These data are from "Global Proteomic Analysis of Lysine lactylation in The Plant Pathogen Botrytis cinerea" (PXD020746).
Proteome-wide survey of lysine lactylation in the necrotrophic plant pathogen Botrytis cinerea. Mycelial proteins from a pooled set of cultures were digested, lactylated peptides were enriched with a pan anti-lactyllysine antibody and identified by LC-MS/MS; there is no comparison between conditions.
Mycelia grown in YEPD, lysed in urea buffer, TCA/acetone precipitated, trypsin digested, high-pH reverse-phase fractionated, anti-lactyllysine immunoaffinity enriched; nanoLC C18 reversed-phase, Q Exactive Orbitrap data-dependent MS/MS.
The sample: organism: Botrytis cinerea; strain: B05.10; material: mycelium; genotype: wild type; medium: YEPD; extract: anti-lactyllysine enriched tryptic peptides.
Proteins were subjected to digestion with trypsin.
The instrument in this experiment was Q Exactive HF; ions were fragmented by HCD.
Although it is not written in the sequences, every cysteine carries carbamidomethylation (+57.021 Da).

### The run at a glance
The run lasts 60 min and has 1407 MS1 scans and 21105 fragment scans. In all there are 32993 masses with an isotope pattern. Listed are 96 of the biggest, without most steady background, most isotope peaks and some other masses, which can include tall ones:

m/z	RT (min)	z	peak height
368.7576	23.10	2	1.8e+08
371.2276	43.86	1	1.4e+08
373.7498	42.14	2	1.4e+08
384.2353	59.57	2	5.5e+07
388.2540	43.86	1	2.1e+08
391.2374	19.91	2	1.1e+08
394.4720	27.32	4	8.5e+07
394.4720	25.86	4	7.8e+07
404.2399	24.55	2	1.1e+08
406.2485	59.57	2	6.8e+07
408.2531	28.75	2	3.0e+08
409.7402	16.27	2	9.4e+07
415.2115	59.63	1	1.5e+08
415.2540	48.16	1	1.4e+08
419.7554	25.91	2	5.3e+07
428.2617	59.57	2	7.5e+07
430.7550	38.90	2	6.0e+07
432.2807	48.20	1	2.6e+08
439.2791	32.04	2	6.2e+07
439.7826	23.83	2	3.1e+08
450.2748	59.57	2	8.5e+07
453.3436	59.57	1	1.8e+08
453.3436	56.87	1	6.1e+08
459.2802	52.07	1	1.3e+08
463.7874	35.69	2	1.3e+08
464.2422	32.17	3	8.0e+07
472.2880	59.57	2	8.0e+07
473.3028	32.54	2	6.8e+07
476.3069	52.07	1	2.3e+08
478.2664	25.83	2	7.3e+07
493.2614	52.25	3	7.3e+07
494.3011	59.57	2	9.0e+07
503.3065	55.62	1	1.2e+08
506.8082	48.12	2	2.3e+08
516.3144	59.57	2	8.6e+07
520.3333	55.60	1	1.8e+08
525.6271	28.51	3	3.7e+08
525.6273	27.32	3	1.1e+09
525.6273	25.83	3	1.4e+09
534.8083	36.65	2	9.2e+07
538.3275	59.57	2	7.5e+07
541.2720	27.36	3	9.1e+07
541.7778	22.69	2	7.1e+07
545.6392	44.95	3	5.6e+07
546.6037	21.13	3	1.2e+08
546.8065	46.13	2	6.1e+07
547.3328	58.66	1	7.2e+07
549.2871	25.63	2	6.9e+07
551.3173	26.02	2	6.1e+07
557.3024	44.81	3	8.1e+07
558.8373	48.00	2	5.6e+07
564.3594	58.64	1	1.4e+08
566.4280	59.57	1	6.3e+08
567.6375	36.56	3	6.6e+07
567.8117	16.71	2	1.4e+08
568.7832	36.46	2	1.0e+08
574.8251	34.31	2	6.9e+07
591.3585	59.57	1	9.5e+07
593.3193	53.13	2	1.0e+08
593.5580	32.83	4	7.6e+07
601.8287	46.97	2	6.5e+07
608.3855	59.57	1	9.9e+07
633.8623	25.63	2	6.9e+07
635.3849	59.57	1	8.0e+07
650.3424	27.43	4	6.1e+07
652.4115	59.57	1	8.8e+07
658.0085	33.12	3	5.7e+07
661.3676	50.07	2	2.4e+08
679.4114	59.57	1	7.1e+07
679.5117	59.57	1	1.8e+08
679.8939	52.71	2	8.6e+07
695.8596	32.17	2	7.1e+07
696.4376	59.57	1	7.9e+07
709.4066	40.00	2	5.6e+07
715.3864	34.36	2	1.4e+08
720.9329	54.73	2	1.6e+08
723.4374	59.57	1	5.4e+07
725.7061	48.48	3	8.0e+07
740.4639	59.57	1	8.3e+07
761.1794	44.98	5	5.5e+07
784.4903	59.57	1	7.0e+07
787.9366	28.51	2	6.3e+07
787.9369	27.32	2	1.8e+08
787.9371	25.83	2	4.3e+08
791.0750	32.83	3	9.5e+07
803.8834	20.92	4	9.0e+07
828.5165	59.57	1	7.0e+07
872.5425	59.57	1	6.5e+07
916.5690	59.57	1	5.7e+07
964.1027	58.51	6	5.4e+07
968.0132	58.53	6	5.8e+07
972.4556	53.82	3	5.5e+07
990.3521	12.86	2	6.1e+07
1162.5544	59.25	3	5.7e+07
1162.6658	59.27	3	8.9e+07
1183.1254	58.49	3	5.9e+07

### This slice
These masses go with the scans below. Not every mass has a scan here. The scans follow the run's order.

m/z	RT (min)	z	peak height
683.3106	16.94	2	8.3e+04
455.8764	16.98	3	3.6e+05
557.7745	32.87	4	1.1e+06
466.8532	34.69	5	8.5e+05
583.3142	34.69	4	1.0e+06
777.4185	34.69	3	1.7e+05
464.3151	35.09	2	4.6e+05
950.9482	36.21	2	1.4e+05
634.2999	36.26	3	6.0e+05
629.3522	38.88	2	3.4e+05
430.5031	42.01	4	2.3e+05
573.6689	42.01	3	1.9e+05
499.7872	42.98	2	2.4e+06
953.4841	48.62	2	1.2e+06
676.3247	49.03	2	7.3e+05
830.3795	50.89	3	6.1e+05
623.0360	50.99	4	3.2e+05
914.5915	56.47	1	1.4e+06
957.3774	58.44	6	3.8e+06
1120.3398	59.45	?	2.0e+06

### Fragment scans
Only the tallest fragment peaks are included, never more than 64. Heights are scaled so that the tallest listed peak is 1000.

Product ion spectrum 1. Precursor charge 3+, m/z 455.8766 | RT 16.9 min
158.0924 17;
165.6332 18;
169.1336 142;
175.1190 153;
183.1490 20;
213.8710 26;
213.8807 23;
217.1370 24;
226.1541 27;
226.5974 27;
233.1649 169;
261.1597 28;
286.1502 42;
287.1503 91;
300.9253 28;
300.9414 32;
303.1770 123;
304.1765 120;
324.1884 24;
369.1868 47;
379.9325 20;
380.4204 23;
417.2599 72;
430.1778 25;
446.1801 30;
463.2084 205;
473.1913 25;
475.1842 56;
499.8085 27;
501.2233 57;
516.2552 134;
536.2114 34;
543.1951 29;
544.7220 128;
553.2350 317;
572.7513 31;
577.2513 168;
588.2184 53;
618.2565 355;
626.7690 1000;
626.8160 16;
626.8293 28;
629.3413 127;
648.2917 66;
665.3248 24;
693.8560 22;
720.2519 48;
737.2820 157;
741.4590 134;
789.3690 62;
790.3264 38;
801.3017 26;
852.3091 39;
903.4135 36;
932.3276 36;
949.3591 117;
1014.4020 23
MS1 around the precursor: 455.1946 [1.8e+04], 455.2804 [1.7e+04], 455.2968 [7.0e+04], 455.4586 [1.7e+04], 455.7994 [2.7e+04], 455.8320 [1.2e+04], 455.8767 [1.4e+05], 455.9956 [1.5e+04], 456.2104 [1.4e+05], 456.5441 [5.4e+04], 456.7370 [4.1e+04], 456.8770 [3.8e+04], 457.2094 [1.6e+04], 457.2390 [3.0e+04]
Peaks accounted for: y1 +R = 175.1190; y2 +Q = 303.1770; y3 +C = 463.2084; y4 +N = 577.2513; y5 +C = 737.2820; y6 +D = 852.3091; y7 +P = 949.3591; y7^2+ = 475.1842; y8^2+ +R = 553.2350; y9^2+ +F = 626.7690; b2 +LF = 261.1597; b3 +R = 417.2599; b5 +PD = 629.3413; b6 +C = 789.3690; b7 +N = 903.4135; y1-17 = 158.0924; y2-17 = 286.1502; y3-17 = 446.1801; y5-17 = 720.2519; y7-17 = 932.3276; y8-17^2+ = 544.7220; y9-17^2+ = 618.2565; a2 = 233.1649; int. FR = 304.1765; int. RPD = 369.1868; int. FRPD = 516.2552
Proposed sequence: LFRPDCNCQR 99%

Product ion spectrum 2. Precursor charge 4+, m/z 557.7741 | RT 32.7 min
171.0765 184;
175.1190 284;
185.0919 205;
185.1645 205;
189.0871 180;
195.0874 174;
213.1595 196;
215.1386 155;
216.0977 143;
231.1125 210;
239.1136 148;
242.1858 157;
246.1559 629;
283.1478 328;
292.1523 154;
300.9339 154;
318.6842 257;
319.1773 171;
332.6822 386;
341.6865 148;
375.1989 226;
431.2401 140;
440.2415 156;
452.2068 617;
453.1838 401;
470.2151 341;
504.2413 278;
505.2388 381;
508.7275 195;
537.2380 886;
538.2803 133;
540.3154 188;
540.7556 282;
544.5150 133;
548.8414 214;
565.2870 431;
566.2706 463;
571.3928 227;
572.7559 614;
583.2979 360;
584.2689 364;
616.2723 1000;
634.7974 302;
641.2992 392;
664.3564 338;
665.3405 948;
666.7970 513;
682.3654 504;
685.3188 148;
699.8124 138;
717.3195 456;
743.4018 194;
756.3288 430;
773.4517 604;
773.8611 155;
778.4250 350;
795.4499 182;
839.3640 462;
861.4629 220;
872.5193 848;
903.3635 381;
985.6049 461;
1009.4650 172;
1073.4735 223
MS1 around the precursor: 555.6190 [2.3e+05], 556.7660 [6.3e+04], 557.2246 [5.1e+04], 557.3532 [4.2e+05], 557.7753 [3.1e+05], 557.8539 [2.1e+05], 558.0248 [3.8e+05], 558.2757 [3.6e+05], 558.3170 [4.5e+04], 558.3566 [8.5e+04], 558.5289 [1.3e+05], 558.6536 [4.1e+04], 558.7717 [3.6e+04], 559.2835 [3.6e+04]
Peaks accounted for: y1 +R = 175.1190; y2 +A = 246.1559; y3 +E = 375.1989; y4 +E = 504.2413; y5 +H = 641.2992; y6 +D = 756.3288; y7 +M[+15.9949] = 903.3635; y8^2+ +I = 508.7275; y9 +G = 1073.4735; y9^2+ = 537.2380; y10^2+ +A = 572.7559; y11^2+ +S = 616.2723; y12^2+ +T = 666.7970; y13^2+ +T = 717.3195; y14^2+ +L = 773.8611; b4 = 470.2151; b5 +I = 583.2979; b5^2+ = 292.1523; b6 +V = 682.3654; b6^2+ = 341.6865; b7 +L = 795.4499; y7-64 = 839.3640; y9-64 = 1009.4650; y9-64^2+ = 505.2388; y10-64^2+ = 540.7556; y11-64^2+ = 584.2689; y12-64^2+ = 634.7974; y13-64^2+ = 685.3188; b4-18 = 452.2068; b4-17 = 453.1838; b5-18 = 565.2870; b5-17 = 566.2706; b5-18^2+ = 283.1478; b6-18 = 664.3564; b6-17 = 665.3405; b6-18^2+ = 332.6822; b7-17 = 778.4250; b8-17^2+ = 440.2415; int. TS-18 = 171.0765; int. IV-28 = 185.1645; int. TS = 189.0871; int. GH = 195.0874; int. IV = 213.1595; int. LT = 215.1386; int. SAG = 216.0977
Proposed sequence: QFGHIVLTTSAGIM[+15.9949]DHEEAR 99%
Looks chimeric with: KLVSDGLIIR (2+, m/z 557.35): b2 = 242.1858; y5 = 571.3928; y7 = 773.4517; y8 = 872.5193; y9 = 985.6049

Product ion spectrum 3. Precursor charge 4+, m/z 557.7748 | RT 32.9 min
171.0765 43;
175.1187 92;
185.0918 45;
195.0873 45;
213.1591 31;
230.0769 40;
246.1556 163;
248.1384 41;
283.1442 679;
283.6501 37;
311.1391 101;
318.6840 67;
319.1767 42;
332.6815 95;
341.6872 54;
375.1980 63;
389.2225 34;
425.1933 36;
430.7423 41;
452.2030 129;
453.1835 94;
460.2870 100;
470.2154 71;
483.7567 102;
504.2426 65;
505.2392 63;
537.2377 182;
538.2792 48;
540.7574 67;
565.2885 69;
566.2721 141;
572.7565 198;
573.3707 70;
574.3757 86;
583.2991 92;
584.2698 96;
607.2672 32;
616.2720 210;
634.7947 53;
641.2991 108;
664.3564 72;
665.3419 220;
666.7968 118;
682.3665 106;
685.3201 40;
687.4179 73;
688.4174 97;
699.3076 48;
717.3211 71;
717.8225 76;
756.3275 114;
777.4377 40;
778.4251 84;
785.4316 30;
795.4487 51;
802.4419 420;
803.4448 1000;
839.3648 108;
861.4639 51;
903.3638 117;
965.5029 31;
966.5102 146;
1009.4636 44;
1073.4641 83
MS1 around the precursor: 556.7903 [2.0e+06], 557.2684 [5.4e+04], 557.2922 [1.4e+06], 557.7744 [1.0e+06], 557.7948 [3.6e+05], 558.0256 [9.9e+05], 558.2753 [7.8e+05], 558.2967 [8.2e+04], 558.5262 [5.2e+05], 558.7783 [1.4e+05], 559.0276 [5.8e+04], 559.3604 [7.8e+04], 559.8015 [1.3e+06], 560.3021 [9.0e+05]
Same precursor as scan 2 and at about the same time. The peaks in common include that scan's y6, y7, y9, y9^2+, y10^2+, y11^2+, y12^2+ and y13^2+.
Peaks accounted for: y1 +R = 175.1187; y2 +A = 246.1556; y3 +E = 375.1980; y4 +E = 504.2426; y5 +H = 641.2991; y6 +D = 756.3275; y7 +M[+15.9949] = 903.3638; y9 +GI = 1073.4641; y9^2+ = 537.2377; y10^2+ +A = 572.7565; y11^2+ +S = 616.2720; y12^2+ +T = 666.7968; y13^2+ +T = 717.3211; b4 = 470.2154; b5 +I = 583.2991; b6 +V = 682.3665; b6^2+ = 341.6872; b7 +L = 795.4487; b19^3+ = 685.3201; y7-64 = 839.3648; y9-64 = 1009.4636; y9-64^2+ = 505.2392; y10-64^2+ = 540.7574; y11-64^2+ = 584.2698; y11-18^2+ = 607.2672; y12-64^2+ = 634.7947; b4-18 = 452.2030; b4-17 = 453.1835; b5-18 = 565.2885; b5-17 = 566.2721; b5-18^2+ = 283.1442; b6-18 = 664.3564; b6-17 = 665.3419; b6-18^2+ = 332.6815; b7-18 = 777.4377; b7-17 = 778.4251; b7-18^2+ = 389.2225; a2 = 248.1384; int. GH = 195.0873; int. IV = 213.1591; y13^2+ iso1 = 717.8225
Proposed sequence: QFGHIVLTTSAGIM[+15.9949]DHEEAR 99%

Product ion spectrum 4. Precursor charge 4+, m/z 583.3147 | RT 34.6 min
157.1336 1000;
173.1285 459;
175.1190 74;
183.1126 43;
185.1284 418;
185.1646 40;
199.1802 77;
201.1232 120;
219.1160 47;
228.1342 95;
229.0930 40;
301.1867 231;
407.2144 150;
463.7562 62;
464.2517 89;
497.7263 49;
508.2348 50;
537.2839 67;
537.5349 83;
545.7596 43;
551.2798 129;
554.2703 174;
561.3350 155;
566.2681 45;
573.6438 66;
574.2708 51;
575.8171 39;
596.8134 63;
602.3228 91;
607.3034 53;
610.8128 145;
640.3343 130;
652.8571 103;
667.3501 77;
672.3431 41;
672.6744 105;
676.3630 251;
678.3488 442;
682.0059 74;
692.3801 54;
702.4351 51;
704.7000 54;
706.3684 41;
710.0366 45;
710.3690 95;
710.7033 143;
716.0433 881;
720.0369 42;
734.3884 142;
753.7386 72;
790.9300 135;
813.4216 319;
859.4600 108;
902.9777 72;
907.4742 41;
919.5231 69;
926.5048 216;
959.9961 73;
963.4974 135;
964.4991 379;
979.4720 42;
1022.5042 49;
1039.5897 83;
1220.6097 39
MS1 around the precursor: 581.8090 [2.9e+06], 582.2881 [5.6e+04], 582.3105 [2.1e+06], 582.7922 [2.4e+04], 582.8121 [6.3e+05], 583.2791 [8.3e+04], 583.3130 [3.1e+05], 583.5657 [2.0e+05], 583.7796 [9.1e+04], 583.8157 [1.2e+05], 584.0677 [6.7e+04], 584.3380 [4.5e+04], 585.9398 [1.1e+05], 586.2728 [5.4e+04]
Peaks accounted for: y1 +R = 175.1190; y4 +TK[+86.0368]A = 561.3350; y5 +D = 676.3630; y6 +H = 813.4216; y6^2+ = 407.2144; y7 +L = 926.5048; y7^2+ = 463.7562; y8 +I = 1039.5897; y10^2+ +HQ = 652.8571; y11^2+ +Y = 734.3884; y12^2+ +L = 790.9300; y13^2+ +H = 859.4600; y14^2+ +S = 902.9777; y14^3+ = 602.3228; y15^2+ +N = 959.9961; y15^3+ = 640.3343; y16^3+ +N = 678.3488; y17^3+ +L = 716.0433; y17^4+ = 537.2839; y18^3+ +L = 753.7386; b2 +AL = 185.1284; y9-17^2+ = 575.8171; a2 = 157.1336; int. LN = 228.1342; int. NN = 229.0930; y17^4+ iso1 = 537.5349
Proposed sequence: ALLNNSHLYHQILHDTK[+86.0368]AR 85%

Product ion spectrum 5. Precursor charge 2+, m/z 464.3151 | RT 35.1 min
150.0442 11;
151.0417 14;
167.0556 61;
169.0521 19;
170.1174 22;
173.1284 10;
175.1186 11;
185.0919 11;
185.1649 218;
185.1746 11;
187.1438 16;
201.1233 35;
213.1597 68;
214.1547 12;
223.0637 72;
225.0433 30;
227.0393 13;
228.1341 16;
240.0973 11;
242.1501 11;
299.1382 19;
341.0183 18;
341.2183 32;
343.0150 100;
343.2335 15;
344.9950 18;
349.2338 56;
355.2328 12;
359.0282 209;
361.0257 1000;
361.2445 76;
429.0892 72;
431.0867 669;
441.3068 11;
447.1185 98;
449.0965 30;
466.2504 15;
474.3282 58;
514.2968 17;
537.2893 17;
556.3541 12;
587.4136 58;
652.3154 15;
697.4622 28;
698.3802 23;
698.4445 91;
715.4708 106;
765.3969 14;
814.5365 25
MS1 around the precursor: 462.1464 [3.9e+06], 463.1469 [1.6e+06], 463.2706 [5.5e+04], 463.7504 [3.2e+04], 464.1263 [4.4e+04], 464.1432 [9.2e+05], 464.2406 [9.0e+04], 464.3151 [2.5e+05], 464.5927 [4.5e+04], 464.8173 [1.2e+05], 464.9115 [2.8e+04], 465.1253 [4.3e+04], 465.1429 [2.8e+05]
Peaks accounted for: y2 +K[+86.0368]K = 361.2445; y3 +I = 474.3282; y4 +L = 587.4136; y5 +Q = 715.4708; y6 +V = 814.5365; b2 +LV = 213.1597; b3 +Q = 341.2183; y2-18 = 343.2335; y5-17 = 698.4445; a2 = 185.1649; int. QLI = 355.2328; int. LIK[+86.0368] = 441.3068
Proposed sequence: LVQLIK[+86.0368]K 85%

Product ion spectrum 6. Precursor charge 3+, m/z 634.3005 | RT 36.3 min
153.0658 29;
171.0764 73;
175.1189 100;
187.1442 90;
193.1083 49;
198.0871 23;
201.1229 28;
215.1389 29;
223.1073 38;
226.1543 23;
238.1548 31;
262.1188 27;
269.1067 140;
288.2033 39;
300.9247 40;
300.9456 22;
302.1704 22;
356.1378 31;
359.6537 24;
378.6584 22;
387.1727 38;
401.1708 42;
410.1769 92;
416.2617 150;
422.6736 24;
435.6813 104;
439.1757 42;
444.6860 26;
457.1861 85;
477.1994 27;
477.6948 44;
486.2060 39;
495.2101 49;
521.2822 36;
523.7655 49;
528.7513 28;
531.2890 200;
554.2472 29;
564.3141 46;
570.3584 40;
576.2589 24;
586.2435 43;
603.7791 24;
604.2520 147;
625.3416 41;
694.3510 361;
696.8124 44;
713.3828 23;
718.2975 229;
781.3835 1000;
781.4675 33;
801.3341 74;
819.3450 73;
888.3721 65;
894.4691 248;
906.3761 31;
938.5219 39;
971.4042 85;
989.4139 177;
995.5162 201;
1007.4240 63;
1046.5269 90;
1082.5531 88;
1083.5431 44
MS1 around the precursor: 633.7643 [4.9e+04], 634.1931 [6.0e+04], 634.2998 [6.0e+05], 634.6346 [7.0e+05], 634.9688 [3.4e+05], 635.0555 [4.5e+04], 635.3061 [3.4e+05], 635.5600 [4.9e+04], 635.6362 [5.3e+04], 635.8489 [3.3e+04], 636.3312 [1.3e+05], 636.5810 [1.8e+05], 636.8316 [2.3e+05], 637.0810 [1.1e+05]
Peaks accounted for: y1 +R = 175.1189; y2 +I = 288.2033; y3 +Q = 416.2617; y4 +D = 531.2890; y5 +Y = 694.3510; y6 +S = 781.3835; y7 +I = 894.4691; y8 +T = 995.5162; y9 +S = 1082.5531; b2 +HM = 269.1067; b3 +S = 356.1378; b4 +T = 457.1861; b5 +F = 604.2520; b6 +N = 718.2975; b6^2+ = 359.6537; b7 +T = 819.3450; b7^2+ = 410.1769; b8 +S = 906.3761; b9 +T = 1007.4240; b4-18 = 439.1757; b5-18 = 586.2435; b7-18 = 801.3341; b7-18^2+ = 401.1708; b8-18 = 888.3721; b8-18^2+ = 444.6860; b9-18 = 989.4139; b9-18^2+ = 495.2101; a5 = 576.2589; int. TI-28 = 187.1442; int. IS = 201.1229; int. TI = 215.1389; int. FN = 262.1188; int. STI = 302.1704
Proposed sequence: HMSTFNTSTISYDQIR 99%

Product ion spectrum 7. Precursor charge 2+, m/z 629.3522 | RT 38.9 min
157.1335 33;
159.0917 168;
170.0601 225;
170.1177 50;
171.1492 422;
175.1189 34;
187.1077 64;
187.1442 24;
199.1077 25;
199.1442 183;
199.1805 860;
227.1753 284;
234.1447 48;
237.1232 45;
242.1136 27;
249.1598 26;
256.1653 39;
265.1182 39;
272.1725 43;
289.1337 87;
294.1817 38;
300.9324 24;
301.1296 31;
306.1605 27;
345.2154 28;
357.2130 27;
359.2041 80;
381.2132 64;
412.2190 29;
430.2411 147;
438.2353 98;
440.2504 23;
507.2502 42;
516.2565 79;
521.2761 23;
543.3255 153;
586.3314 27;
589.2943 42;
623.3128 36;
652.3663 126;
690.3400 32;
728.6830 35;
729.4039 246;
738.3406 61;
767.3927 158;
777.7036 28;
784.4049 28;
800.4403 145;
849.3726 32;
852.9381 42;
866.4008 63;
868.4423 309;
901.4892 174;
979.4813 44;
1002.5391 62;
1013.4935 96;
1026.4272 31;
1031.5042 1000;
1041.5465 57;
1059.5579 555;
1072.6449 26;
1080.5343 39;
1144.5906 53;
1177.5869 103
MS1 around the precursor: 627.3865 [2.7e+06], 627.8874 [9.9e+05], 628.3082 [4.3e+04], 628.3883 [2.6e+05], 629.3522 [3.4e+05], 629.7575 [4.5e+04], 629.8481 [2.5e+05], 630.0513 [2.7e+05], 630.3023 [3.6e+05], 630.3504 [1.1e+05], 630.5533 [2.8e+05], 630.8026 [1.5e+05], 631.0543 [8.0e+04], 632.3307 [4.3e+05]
Peaks accounted for: y1 +R = 175.1189; y2 +P = 272.1725; y3 +S = 359.2041; y4 +A = 430.2411; y5 +I = 543.3255; y6 +W = 729.4039; y7 +A = 800.4403; y8 +T = 901.4892; y9 +T = 1002.5391; y10 +G = 1059.5579; b2 +VV = 199.1442; b3 +G = 256.1653; b4 +T = 357.2130; y10-18 = 1041.5465; y10-18^2+ = 521.2761; b5-18 = 440.2504; a2 = 171.1492; imm(W) = 159.0917
Proposed sequence: VVGTTAWIASPR 99%
Looks chimeric with: WFDSNYHYVKPTLQDNQSFK (4+, m/z 630.05): y2 = 294.1817; y3 = 381.2132; y5 = 623.3128; y6 = 738.3406; y7 = 866.4008; y8 = 979.4813; y9 = 1080.5343; y10 = 1177.5869

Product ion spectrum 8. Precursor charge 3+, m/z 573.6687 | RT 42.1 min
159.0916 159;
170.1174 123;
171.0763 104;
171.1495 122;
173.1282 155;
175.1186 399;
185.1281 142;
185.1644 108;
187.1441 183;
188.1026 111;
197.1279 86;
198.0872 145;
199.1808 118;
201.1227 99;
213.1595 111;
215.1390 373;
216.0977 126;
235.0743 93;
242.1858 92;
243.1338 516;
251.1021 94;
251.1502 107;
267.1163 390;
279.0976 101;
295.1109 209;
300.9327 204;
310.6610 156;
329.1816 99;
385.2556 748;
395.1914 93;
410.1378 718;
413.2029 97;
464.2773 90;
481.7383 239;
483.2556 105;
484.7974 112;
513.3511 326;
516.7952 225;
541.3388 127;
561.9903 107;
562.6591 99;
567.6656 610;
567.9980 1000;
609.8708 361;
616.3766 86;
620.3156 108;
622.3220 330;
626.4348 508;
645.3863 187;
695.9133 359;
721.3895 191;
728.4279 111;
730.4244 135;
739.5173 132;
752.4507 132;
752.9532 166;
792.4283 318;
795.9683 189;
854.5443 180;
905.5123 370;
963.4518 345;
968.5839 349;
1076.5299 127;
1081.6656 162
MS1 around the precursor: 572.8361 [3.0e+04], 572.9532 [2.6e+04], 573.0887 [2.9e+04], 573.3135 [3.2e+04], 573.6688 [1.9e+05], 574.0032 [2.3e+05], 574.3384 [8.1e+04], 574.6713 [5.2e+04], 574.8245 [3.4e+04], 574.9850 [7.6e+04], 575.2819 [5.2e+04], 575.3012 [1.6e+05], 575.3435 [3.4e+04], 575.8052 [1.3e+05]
Peaks accounted for: y1 +R = 175.1186; y3 +PI = 385.2556; y4 +K = 513.3511; y5 +L = 626.4348; y6 +I = 739.5173; y7 +D = 854.5443; y8 +N = 968.5839; y8^2+ = 484.7974; y9 +L = 1081.6656; y9^2+ = 541.3388; y10^2+ +H = 609.8708; y11^2+ +A = 645.3863; y12^2+ +T = 695.9133; y12^3+ = 464.2773; y13^2+ +L = 752.4507; y14^2+ +S = 795.9683; b2 +QS = 216.0977; b3 +L = 329.1816; b2-18 = 198.0872; b4-17 = 413.2029; b5-18 = 483.2556; b6-18 = 620.3156; b6-18^2+ = 310.6610; b9-17 = 963.4518; b9-18^2+ = 481.7383; b10-17 = 1076.5299; a2 = 188.1026; precursor-18^3+ = 567.6656; precursor-17^3+ = 567.9980; int. SL-28 = 173.1282; int. LT-28 = 187.1441; int. LT-18 = 197.1279; int. SL = 201.1227; int. LT = 215.1390; int. LK = 242.1858; int. HL = 251.1502; y13^2+ iso1 = 752.9532
Proposed sequence: QSLTAHLNDILKPIR 99%

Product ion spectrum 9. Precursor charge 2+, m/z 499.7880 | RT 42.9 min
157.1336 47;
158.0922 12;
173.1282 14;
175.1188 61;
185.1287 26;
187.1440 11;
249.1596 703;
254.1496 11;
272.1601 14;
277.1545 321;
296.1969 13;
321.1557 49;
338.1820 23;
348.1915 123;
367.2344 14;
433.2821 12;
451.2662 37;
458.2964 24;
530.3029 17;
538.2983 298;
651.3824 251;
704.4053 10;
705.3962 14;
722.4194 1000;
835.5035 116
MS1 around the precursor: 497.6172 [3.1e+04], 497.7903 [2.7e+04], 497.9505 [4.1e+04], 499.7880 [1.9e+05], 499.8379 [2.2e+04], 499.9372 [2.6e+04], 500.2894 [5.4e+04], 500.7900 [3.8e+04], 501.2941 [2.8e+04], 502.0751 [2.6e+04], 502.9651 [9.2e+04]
Peaks accounted for: y1 +R = 175.1188; y2 +Y = 338.1820; y3 +I = 451.2662; y4 +S = 538.2983; y5 +I = 651.3824; y6 +A = 722.4194; y7 +L = 835.5035; b2 +YL = 277.1545; b3 +A = 348.1915; y1-17 = 158.0922; y2-17 = 321.1557; y6-18 = 704.4053; y6-17 = 705.3962; b5-18 = 530.3029; a2 = 249.1596; int. LA-28 = 157.1336; int. LA = 185.1287; int. AIS-18 = 254.1496; int. AIS = 272.1601
Proposed sequence: YLAISIYR 99%

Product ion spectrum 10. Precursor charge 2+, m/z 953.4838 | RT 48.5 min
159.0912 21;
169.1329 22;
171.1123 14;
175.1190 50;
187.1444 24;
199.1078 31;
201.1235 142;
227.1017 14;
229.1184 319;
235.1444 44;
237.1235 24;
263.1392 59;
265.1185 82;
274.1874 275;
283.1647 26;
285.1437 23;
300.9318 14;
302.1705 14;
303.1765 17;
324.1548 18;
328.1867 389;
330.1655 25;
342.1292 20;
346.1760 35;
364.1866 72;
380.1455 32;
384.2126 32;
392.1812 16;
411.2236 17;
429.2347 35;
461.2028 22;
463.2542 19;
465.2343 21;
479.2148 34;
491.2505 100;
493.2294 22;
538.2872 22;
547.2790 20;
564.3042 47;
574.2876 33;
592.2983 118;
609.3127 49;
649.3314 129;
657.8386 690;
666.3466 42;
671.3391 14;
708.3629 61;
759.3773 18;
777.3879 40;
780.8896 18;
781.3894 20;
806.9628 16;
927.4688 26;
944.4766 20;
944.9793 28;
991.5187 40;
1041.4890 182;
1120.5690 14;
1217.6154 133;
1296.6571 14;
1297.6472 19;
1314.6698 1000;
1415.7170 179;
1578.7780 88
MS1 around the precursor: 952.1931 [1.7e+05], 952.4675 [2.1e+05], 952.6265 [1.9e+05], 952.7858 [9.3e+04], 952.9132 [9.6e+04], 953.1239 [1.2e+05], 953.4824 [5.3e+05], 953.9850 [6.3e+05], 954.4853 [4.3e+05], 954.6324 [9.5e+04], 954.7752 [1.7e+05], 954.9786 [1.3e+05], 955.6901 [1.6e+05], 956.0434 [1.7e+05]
Peaks accounted for: y1 +R = 175.1190; y2 +V = 274.1874; y5 +PYD = 649.3314; y6 +Q = 777.3879; y7 +K[+86.0368] = 991.5187; y8 +E = 1120.5690; y9 +P = 1217.6154; y9^2+ = 609.3127; y10 +P = 1314.6698; y10^2+ = 657.8386; y11 +T = 1415.7170; y11^2+ = 708.3629; y12 +Y = 1578.7780; b2 +DI = 229.1184; b3 +V = 328.1867; b4 +Y = 491.2505; b5 +T = 592.2983; b12^2+ = 759.3773; y10-18 = 1296.6571; y10-17 = 1297.6472; y12-18^2+ = 780.8896; b5-18 = 574.2876; b6-18 = 671.3391; a2 = 201.1235; a4 = 463.2542; a5 = 564.3042; precursor-18^2+ = 944.4766; precursor-17^2+ = 944.9793; int. TP-28 = 171.1123; int. TP = 199.1078; int. PE = 227.1017; int. VY-28 = 235.1444; int. YT-28 = 237.1235; int. VY = 263.1392; int. YT = 265.1185; int. PPE = 324.1548; int. VYT-18 = 346.1760; int. VYT = 364.1866; int. PPEK[+86.0368] = 538.2872; int. PPEK[+86.0368]Q = 666.3466; y12-18^2+ iso1 = 781.3894
Proposed sequence: DIVYTPPEK[+86.0368]QPYDVR 90%

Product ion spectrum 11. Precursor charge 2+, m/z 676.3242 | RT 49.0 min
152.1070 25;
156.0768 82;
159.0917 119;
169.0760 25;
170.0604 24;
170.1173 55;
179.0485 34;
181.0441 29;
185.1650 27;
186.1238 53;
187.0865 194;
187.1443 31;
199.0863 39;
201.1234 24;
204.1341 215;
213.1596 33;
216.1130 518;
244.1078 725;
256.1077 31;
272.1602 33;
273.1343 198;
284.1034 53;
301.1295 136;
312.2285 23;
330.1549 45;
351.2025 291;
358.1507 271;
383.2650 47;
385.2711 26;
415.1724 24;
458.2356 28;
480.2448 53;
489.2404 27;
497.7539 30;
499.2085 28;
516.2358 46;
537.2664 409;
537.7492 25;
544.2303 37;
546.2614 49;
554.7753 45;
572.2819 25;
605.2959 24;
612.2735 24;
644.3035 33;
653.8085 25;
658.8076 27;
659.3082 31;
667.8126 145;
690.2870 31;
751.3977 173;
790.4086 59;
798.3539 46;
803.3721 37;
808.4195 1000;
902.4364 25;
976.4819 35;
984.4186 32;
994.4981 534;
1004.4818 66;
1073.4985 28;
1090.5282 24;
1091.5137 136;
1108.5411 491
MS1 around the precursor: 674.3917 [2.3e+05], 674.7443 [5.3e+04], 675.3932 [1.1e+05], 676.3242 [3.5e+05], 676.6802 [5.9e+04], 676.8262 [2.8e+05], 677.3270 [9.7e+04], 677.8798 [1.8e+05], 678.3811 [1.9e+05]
Peaks accounted for: y2 +GK = 204.1341; y3 +F = 351.2025; y4 +E = 480.2448; y5 +G = 537.2664; y6 +K[+86.0368] = 751.3977; y7 +G = 808.4195; y8 +W = 994.4981; y8^2+ = 497.7539; y9 +N = 1108.5411; y9^2+ = 554.7753; b2 +GW = 244.1078; b3 +N = 358.1507; b4 +W = 544.2303; y2-18 = 186.1238; y7-18 = 790.4086; y8-18 = 976.4819; y8-17^2+ = 489.2404; y9-18 = 1090.5282; y9-17 = 1091.5137; y9-17^2+ = 546.2614; b6-17 = 798.3539; b8-17 = 984.4186; a2 = 216.1130; a3 = 330.1549; a4 = 516.2358; precursor-17^2+ = 667.8126; int. GK[+86.0368] = 272.1602; int. WN-28 = 273.1343; int. WN = 301.1295; int. NWGK[+86.0368] = 572.2819; imm(W) = 159.0917
Proposed sequence: GWNWGK[+86.0368]GEFGK 90%

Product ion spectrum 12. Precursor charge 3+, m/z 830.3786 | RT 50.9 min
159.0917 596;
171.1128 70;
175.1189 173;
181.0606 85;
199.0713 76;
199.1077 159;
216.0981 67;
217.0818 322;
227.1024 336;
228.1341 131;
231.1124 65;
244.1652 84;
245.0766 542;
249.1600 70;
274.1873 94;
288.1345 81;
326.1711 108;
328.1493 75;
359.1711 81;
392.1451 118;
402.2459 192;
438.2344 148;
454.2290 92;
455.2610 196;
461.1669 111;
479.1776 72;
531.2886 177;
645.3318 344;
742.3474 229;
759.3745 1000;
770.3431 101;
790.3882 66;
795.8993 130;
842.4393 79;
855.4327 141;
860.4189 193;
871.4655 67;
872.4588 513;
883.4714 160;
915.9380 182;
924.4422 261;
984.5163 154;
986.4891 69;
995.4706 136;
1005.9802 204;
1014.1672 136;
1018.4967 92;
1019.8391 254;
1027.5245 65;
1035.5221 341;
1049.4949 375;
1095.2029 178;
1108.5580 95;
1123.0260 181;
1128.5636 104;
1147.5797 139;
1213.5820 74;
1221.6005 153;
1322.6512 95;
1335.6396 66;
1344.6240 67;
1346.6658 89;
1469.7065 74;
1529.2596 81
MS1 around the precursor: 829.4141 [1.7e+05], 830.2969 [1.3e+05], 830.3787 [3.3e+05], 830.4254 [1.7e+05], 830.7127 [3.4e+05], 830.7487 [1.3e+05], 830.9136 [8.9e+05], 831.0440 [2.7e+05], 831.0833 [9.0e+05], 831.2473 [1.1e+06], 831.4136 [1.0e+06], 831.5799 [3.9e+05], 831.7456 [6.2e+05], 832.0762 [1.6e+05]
Peaks accounted for: y2 +PK = 244.1652; y4 +PN = 455.2610; y4^2+ = 228.1341; y8 = 924.4422; y9 +A = 995.4706; y10 +L = 1108.5580; y12 +TH = 1346.6658; y14^2+ +MI = 795.8993; y15^2+ +E = 860.4189; y17^2+ +YQ = 1005.9802; y18^2+ +S = 1049.4949; y19^2+ +F = 1123.0260; b2 +DE = 245.0766; b3 +F = 392.1451; b4 +S = 479.1776; y4-17 = 438.2344; y16-17^2+ = 915.9380; b4-18 = 461.1669; a2 = 217.0818
Proposed sequence: DEFSYQEMITHLAMNSHPNPK 99%
Looks chimeric with: LHTETFIANEGMYTGQFIYAGK (3+, m/z 831.07): b7 = 842.4393; y8 = 883.4714; y9 = 984.5163; b9 = 1027.5245; y10 = 1147.5797; b11 = 1213.5820; y12 = 1335.6396; b12 = 1344.6240

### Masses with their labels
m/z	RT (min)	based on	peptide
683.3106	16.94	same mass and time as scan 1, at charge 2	LFRPDCNCQR
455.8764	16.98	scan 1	LFRPDCNCQR
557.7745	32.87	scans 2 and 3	QFGHIVLTTSAGIM[+15.9949]DHEEAR
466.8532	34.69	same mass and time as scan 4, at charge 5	ALLNNSHLYHQILHDTK[+86.0368]AR
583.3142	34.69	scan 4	ALLNNSHLYHQILHDTK[+86.0368]AR
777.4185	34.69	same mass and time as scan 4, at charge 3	ALLNNSHLYHQILHDTK[+86.0368]AR
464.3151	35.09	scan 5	LVQLIK[+86.0368]K
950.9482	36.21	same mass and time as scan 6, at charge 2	HMSTFNTSTISYDQIR
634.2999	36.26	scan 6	HMSTFNTSTISYDQIR
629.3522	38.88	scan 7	VVGTTAWIASPR
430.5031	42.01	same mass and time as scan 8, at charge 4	QSLTAHLNDILKPIR
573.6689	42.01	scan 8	QSLTAHLNDILKPIR
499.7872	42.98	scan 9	YLAISIYR
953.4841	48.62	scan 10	DIVYTPPEK[+86.0368]QPYDVR
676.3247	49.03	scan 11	GWNWGK[+86.0368]GEFGK
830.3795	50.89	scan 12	DEFSYQEMITHLAMNSHPNPK
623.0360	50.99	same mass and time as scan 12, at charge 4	DEFSYQEMITHLAMNSHPNPK
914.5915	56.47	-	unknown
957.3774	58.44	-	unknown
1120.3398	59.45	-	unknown